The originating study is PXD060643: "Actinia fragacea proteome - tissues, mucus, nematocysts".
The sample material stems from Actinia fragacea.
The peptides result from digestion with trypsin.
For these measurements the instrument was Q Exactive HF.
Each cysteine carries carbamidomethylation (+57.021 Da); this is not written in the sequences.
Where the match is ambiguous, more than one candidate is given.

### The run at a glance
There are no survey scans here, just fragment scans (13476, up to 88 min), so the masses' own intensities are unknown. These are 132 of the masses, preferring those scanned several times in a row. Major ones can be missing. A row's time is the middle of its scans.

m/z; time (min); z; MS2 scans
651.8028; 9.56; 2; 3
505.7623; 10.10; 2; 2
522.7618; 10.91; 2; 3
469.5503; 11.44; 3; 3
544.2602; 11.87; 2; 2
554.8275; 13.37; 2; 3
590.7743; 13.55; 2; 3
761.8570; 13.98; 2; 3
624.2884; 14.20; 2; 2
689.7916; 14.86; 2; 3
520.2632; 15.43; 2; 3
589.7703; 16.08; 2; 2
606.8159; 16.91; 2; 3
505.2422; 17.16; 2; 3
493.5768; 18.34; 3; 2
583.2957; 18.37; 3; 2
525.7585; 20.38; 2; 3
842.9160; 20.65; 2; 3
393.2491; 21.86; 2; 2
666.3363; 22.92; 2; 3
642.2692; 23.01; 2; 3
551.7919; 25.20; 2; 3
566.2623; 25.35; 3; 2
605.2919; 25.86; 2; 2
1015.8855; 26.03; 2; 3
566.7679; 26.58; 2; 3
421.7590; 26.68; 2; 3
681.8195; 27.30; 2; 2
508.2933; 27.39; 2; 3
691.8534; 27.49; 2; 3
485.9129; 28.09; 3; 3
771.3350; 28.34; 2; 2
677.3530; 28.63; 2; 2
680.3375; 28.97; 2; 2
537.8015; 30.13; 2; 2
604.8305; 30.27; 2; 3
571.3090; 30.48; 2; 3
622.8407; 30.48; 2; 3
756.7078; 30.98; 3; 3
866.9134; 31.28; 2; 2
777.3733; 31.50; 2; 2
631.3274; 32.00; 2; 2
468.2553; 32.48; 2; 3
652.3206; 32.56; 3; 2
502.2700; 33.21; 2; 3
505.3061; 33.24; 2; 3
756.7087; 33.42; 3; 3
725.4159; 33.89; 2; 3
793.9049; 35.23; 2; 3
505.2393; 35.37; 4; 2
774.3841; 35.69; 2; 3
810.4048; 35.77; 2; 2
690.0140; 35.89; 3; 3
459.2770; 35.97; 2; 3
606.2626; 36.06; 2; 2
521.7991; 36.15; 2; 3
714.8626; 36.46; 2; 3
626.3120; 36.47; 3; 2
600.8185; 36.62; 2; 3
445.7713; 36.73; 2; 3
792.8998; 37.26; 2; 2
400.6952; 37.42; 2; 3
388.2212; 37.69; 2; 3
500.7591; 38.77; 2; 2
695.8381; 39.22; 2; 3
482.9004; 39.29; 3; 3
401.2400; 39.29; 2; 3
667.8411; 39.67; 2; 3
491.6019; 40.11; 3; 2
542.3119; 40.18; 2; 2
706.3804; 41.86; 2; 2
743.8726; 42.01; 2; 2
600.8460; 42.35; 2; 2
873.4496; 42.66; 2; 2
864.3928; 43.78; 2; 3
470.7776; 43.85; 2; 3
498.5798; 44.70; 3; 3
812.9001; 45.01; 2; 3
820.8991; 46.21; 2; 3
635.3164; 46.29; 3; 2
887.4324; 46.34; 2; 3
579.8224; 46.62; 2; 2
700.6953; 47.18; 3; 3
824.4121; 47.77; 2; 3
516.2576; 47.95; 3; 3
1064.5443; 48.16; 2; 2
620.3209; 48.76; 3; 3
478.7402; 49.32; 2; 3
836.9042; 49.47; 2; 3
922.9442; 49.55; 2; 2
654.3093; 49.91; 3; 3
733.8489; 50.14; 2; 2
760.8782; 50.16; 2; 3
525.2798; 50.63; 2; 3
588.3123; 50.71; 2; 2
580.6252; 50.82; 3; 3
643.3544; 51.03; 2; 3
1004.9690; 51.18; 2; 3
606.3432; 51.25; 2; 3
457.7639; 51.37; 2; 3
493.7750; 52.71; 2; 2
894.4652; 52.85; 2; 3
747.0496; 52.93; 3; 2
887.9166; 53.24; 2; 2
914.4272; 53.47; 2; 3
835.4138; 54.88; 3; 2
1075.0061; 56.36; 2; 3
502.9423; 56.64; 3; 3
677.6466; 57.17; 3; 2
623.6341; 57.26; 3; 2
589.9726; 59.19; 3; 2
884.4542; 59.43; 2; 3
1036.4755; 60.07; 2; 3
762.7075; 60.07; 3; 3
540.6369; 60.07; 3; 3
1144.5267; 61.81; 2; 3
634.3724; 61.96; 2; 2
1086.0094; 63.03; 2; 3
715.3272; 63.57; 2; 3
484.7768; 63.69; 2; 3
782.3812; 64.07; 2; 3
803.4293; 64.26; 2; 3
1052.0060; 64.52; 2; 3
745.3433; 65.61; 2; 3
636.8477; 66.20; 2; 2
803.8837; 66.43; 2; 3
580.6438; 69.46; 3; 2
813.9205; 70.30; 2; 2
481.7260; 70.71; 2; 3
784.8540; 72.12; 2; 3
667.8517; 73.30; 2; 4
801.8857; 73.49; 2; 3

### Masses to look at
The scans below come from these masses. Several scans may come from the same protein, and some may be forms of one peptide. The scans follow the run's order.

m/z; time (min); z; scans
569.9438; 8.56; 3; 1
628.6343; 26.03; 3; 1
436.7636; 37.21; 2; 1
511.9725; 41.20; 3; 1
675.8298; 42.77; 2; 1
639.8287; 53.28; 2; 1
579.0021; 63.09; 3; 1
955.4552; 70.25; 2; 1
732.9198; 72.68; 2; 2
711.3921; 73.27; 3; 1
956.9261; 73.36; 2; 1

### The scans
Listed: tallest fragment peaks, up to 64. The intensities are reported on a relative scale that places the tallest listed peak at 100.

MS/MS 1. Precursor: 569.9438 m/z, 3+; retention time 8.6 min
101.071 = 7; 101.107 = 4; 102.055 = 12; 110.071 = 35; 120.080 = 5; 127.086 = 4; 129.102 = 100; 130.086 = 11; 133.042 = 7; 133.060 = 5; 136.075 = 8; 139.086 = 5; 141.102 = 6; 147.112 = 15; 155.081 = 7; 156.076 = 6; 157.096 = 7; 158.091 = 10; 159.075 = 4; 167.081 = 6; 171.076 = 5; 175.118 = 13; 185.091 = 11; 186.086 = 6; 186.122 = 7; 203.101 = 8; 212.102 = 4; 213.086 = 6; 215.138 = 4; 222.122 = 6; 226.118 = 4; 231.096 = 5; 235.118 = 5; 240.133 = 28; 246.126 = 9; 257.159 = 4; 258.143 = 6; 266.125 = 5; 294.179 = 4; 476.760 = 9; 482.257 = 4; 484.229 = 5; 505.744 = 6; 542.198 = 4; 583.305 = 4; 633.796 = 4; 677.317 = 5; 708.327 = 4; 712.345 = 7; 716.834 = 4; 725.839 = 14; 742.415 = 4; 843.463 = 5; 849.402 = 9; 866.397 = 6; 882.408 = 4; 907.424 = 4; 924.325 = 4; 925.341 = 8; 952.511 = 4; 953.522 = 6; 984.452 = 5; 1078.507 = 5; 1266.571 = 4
Rank 1: EKPSTSTQHETTSFK
Certainty: confident, 99%
Matched peaks: y1 147.112; y2 294.179; y4 482.257; y5 583.305; y6 712.345; y7 849.402; y9 1078.507; y11^2 633.796; y12^2 677.317; y13^2 725.839; y13^3 484.229; b2 258.143; y1-H2O 129.102; y1-NH3 130.086; y13-H2O^2 716.834; b2-H2O 240.133; a1 102.055; immonium Q 101.071; immonium K 101.107; immonium H 110.071; immonium F 120.080

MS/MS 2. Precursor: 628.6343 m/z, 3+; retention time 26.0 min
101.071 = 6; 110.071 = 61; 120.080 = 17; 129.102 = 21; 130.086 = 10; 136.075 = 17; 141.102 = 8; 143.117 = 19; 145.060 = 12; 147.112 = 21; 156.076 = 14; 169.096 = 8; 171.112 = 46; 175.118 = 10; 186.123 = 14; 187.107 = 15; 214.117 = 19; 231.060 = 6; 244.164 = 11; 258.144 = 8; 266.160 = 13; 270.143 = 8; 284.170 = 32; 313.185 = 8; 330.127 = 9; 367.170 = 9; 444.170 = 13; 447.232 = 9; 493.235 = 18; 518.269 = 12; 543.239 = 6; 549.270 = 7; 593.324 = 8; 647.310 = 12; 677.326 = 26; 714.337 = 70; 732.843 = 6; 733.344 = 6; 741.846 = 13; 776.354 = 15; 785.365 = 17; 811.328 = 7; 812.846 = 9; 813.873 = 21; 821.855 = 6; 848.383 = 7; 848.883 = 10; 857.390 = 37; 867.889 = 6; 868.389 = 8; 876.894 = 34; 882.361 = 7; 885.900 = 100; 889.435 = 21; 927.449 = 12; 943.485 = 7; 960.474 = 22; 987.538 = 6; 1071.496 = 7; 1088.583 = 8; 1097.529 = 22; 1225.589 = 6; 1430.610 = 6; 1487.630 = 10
Rank 1: IGSGSEGAQHALEEAYHK
Certainty: confident, 99%
Matched peaks: y1 147.112; y2 284.170; y3 447.232; y4 518.269; y5 647.310; y6 776.354; y7 889.435; y8 960.474; y9 1097.529; y9^2 549.270; y10 1225.589; y12^2 677.326; y13^2 741.846; y14^2 785.365; y15^2 813.873; y16^2 857.390; y17^2 885.900; b2 171.112; b3 258.144; y1-H2O 129.102; y1-NH3 130.086; y2-H2O 266.160; y13-H2O^2 732.843; y16-H2O^2 848.383; y16-NH3^2 848.883; y17-H2O^2 876.894; a2 143.117; int. GS 145.060; int. EEA 330.127; immonium Q 101.071; immonium H 110.071; immonium Y 136.075; y13-H2O^2 13C 733.344

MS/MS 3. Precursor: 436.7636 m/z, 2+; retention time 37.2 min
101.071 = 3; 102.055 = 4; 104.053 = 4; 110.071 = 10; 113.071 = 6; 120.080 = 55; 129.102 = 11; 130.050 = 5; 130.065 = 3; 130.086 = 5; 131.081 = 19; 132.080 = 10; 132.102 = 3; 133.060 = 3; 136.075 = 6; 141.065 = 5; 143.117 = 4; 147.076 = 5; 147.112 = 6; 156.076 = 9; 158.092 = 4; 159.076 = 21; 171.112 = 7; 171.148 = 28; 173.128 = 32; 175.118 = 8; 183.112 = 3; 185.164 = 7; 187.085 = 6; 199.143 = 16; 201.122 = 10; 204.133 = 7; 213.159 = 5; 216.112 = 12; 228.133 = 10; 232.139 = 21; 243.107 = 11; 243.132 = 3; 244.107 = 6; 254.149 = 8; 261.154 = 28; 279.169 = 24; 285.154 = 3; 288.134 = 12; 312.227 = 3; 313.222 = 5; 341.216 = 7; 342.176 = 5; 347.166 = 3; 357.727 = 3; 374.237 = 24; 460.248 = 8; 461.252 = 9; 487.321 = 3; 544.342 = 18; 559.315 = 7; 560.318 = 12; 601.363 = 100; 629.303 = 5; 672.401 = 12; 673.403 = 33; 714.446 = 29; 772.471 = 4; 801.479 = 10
Rank 1: ASLGGILGGK
Certainty: confident, 99%
Matched peaks: y1 147.112; y2 204.133; y3 261.154; y4 374.237; y5 487.321; y6 544.342; y7 601.363; y8 714.446; y8^2 357.727; y9 801.479; b2 159.076; y1-H2O 129.102; y1-NH3 130.086; b2-H2O 141.065; b3-H2O 254.149; a2 131.081; int. LGG 228.133; int. LGGI 341.216

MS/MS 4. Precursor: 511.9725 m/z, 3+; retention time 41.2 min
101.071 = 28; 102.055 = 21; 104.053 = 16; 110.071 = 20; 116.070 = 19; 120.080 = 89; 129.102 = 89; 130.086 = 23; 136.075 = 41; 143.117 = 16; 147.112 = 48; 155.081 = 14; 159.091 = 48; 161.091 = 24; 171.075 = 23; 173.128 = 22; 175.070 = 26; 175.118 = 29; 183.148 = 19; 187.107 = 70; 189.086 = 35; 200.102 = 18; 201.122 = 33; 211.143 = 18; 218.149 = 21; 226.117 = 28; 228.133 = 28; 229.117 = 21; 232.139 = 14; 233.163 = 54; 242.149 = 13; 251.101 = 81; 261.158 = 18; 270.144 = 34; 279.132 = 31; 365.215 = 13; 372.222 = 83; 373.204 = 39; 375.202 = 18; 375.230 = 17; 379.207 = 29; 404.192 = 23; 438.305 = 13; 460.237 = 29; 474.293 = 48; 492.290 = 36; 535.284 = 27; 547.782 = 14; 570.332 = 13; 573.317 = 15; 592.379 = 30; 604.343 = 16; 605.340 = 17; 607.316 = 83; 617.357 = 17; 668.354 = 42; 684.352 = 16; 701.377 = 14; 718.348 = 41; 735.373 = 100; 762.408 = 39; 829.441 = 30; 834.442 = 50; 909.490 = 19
Rank 1: KVPLPGLGAQLSPEK
Certainty: confident, 99%
Matched peaks: y1 147.112; y3 373.204; y3^2 187.107; y4 460.237; y5 573.317; y6 701.377; y8 829.441; y12^2 605.340; b4 438.305; b6 592.379; y1-H2O 129.102; y1-NH3 130.086; y6-NH3 684.352; b2-NH3 211.143; immonium Q 101.071; immonium E 102.055

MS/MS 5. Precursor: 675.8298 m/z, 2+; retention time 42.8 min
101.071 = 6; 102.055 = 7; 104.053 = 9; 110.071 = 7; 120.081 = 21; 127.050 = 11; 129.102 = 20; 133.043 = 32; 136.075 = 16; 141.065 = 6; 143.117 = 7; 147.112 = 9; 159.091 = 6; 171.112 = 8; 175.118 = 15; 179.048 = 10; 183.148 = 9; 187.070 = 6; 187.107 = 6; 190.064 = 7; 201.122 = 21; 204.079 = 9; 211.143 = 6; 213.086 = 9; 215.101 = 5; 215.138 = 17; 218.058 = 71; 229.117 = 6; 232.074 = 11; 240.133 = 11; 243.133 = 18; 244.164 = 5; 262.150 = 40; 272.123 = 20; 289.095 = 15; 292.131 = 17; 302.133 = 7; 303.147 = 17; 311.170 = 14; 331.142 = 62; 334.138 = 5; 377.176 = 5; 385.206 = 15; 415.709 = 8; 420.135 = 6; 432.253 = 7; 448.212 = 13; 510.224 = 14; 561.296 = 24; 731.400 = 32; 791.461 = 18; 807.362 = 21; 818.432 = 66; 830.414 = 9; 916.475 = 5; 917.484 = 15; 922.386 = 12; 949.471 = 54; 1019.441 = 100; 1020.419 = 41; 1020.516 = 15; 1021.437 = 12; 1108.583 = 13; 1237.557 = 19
Rank 1: IGCAMSGLIADSR
Certainty: confident, 99%
Matched peaks: y1 175.118; y2 262.150; y3 377.176; y4 448.212; y5 561.296; y7 731.400; y8 818.432; y9 949.471; y10 1020.516; y12 1237.557; b2 171.112; b3 331.142; a2 143.117; a3 303.147; int. GCA 289.095; int. GCAM 420.135; immonium M 104.053; immonium C(cam) 133.043

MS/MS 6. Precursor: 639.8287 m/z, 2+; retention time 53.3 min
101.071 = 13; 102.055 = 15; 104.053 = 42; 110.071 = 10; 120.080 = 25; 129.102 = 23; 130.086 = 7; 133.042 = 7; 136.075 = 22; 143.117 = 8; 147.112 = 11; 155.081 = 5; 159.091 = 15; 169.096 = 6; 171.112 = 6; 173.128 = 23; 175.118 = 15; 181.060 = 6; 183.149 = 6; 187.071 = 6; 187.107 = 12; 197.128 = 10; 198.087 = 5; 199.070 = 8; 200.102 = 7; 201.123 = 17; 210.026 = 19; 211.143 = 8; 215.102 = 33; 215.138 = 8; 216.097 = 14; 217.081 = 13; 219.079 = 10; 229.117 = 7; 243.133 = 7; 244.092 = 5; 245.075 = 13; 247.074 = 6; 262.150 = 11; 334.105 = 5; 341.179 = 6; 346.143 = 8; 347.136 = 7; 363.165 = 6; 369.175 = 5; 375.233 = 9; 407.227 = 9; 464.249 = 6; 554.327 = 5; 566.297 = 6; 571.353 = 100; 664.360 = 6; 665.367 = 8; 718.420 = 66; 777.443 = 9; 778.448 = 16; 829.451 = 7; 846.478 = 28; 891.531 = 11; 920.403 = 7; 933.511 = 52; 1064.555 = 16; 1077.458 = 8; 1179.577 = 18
Rank 1: VDM[+15.9949]AQFPVISR
Certainty: confident, 99%
Matched peaks: y1 175.118; y2 262.150; y3 375.233; y5 571.353; y6 718.420; y7 846.478; y9 1064.555; y10 1179.577; b2 215.102; y5-NH3 554.327; y7-NH3 829.451; b4-CH4SO 369.175; a2 187.107; int. IS-CO 173.128; int. PV 197.128; int. AQ 200.102; int. IS 201.123; int. M[+15.9949]A 219.079; int. DM[+15.9949]A 334.105; int. M[+15.9949]AQ 347.136; immonium Q 101.071; immonium M 104.053; immonium F 120.080

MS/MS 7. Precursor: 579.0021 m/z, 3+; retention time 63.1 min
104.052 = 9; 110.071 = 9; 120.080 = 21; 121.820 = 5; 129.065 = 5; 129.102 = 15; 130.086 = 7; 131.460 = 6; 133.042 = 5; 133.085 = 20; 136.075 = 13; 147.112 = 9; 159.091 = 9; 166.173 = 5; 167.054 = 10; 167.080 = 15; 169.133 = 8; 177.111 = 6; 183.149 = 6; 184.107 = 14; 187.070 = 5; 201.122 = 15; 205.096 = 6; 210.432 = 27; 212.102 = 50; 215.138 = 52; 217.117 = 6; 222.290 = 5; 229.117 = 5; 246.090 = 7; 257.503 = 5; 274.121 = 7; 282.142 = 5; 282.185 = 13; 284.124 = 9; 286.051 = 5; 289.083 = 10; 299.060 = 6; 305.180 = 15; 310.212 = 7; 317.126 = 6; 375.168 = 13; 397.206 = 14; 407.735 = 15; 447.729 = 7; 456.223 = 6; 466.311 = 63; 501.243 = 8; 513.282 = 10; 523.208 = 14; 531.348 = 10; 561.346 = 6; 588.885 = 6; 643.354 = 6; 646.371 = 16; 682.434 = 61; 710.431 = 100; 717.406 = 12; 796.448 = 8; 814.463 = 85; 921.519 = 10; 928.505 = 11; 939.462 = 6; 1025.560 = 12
Rank 1: RPLVPFPNPADLIGTK
Certainty: confident, 99%
Matched peaks: y1 147.112; y3 305.180; y5 531.348; y6 646.371; y7 717.406; y8 814.463; y8^2 407.735; y9 928.505; y10 1025.560; y10^2 513.282; b4 466.311; b5^2 282.185; b6 710.431; b8 921.519; y1-H2O 129.102; y1-NH3 130.086; y4-NH3^2 201.122; y8-H2O 796.448; a6 682.434; int. PN-CO 184.107; int. AD 187.070; int. PN 212.102; int. DL 229.117; int. PAD 284.124; int. PLV 310.212; int. PADL 397.206; int. PFPN 456.223; immonium F 120.080

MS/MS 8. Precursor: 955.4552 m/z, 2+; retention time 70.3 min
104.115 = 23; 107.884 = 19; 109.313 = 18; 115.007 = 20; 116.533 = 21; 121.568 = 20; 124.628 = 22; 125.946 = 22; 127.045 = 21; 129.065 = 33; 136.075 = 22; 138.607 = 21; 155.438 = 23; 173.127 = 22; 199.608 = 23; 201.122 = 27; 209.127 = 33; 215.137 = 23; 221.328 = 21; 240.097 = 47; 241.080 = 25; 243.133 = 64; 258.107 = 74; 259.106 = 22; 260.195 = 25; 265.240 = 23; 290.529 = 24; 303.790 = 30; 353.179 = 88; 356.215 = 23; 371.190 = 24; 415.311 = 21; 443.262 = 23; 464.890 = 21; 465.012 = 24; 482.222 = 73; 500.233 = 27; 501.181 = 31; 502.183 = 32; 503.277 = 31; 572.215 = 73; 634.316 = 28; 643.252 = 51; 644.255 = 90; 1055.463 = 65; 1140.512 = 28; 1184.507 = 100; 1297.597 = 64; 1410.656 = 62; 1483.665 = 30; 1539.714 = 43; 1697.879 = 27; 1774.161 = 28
Rank 1: EQLELLEEEYMQDIK
Certainty: confident, 99%
Matched peaks: y2 260.195; y4 503.277; y5 634.316; y8 1055.463; y9 1184.507; y10 1297.597; y11 1410.656; y12 1539.714; b2 258.107; b3 371.190; b4 500.233; b2-H2O 240.097; b2-NH3 241.080; b3-H2O 353.179; b4-H2O 482.222; int. LE-CO 215.137; int. LE 243.133; int. LEL 356.215; immonium Y 136.075

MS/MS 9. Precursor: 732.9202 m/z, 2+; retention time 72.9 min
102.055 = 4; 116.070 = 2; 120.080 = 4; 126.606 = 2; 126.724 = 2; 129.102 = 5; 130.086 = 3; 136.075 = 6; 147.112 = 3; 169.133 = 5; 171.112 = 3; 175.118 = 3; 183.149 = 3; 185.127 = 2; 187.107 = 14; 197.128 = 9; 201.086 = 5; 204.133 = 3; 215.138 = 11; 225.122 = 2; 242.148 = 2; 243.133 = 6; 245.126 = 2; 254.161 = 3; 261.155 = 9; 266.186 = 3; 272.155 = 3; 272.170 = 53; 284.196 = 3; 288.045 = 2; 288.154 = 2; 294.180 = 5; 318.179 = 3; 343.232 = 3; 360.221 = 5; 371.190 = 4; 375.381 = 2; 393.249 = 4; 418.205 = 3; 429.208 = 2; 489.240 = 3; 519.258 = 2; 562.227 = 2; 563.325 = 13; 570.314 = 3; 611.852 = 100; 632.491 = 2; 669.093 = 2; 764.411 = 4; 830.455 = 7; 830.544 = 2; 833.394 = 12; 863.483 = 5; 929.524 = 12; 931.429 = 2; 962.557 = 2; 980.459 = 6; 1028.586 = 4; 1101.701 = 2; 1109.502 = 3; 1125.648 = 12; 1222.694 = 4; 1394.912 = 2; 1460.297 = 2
Rank 1: ELPPVVEELVVGGK
Certainty: confident, 99%
Matched peaks: y1 147.112; y2 204.133; y3 261.155; y4 360.221; y8 830.455; y9 929.524; y10 1028.586; y11 1125.648; y11^2 563.325; y12 1222.694; y12^2 611.852; b2 243.133; b7 764.411; y1-H2O 129.102; y1-NH3 130.086; y2-NH3 187.107; b2-H2O 225.122; a1 102.055; a2 215.138; int. PV-CO 169.133; int. PV 197.128; int. PPV 294.180; int. PPVV 393.249

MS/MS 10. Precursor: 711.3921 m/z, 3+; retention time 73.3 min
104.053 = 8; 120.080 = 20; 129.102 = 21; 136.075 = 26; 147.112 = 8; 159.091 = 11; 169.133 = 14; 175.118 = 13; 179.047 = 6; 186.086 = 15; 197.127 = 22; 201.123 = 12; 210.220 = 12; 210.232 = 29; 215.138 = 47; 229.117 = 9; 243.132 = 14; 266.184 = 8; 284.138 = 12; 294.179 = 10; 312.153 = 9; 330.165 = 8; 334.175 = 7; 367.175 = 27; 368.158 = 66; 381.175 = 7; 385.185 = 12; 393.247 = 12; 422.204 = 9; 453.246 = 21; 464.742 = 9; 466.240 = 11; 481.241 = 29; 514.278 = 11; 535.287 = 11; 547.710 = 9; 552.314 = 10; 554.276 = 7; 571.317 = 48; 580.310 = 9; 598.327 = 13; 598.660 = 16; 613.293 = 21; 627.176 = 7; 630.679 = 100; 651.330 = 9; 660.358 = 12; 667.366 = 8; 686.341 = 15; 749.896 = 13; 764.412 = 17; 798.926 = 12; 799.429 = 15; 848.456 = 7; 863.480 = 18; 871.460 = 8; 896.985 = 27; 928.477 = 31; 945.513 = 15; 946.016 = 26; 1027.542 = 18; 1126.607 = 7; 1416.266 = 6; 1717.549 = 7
Compared with scan 9, this peptide measures about 667.33 Da heavier. The peaks in common include scan 9's b2 and b7. Moved by the same mass, divided by the ion's charge: scan 9's y2 to 871.460 (y8 here), y3 to 928.477 (y9 here), y4 to 1027.542 (y10 here), y11^2 to 896.985 (y17^2 here), y12^2 to 945.513 (y18^2 here).
Rank 1: ELPPVVEELVVGGKDPLADR
Certainty: confident, 99%
Matched peaks: y1 175.118; y5 571.317; y6 686.341; y8 871.460; y9 928.477; y9^2 464.742; y10 1027.542; y10^2 514.278; y11 1126.607; y15^2 798.926; y16^2 848.456; y17^2 896.985; y17^3 598.327; y18^2 945.513; y18^3 630.679; b2 243.132; b7 764.412; a2 215.138; int. PPV 294.179; int. PPVV 393.247; int. PVVEE 554.276; int. PPVVEE 651.330; y17^3 13C 598.660; y15^2 13C 799.429; y18^2 13C 946.016

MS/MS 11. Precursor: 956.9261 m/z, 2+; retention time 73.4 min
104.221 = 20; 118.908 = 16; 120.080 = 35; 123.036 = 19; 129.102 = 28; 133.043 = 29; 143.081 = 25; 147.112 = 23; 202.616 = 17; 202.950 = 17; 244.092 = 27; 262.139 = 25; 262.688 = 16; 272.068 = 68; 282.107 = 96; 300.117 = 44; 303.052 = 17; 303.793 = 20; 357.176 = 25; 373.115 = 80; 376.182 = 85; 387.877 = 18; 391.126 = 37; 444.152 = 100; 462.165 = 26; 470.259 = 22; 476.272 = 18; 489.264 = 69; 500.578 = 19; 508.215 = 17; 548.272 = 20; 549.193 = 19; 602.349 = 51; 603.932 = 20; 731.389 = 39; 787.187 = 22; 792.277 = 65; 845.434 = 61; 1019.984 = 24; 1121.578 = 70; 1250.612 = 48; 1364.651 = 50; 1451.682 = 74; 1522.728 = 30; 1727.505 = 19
Rank 1: [+42.0106]-SCTASNEYLNELLNDK
Certainty: probable, 90%
Matched peaks: y1 147.112; y2 262.139; y3 376.182; y4 489.264; y5 602.349; y6 731.389; y7 845.434; y9 1121.578; y10 1250.612; y11 1364.651; y12 1451.682; y13 1522.728; b3 391.126; b4 462.165; b5 549.193; b7 792.277; y1-H2O 129.102; b2-H2O 272.068; b3-H2O 373.115; b4-H2O 444.152; int. NE 244.092; int. LNE 357.176; int. LNEL 470.259; immonium C(cam) 133.043

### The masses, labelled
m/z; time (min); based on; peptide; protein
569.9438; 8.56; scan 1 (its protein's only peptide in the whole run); EKPSTSTQHETTSFK; Cilia- and flagella-associated protein 97-like (A0A6P8HDR2) (rests on one peptide)
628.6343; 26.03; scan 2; IGSGSEGAQHALEEAYHK; Proteasome subunit alpha type (A0A6P8IZM9)
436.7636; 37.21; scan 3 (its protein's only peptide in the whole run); ASLGGILGGK; Islet cell autoantigen 1-like isoform X1 (A0A6P8HVZ6) (rests on one peptide)
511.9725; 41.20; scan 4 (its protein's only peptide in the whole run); KVPLPGLGAQLSPEK; Coiled-coil domain-containing protein CG32809-like isoform X1 (A0A6P8IPC6) (rests on one peptide)
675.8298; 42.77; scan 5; IGCAMSGLIADSR; Proteasome subunit alpha type (A0A6P8IZM9)
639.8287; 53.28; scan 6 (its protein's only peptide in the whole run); VDM[+15.9949]AQFPVISR; Maleylacetoacetate isomerase-like (A0A6P8I5L9) (rests on one peptide)
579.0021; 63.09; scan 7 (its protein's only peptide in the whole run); RPLVPFPNPADLIGTK; Pancreatic lipase-related protein 2-like isoform X1 (A0A6P8HG68) (rests on one peptide)
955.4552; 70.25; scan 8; EQLELLEEEYMQDIK; Vigilin-like (A0A6P8HFY0)
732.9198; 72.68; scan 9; ELPPVVEELVVGGK; Major vault protein (A0A6P8HMK9)
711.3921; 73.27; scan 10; ELPPVVEELVVGGKDPLADR; Major vault protein (A0A6P8HMK9)
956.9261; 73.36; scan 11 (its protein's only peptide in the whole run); [+42.0106]-SCTASNEYLNELLNDK; Protein quaking-like isoform X1 (A0A6P8H9I7) (rests on one peptide)

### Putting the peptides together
- Scans 2 and 5: 2 peptides of Proteasome subunit alpha type (LOC116305451, A0A6P8IZM9, Actinia tenebrosa). These scans cover residues 74-86 and 170-187 of its 242 residues.
- Scans 9 and 10: 2 peptides of Major vault protein (LOC116290889, A0A6P8HMK9, Actinia tenebrosa). These scans cover residues 446-465 of its 873 residues.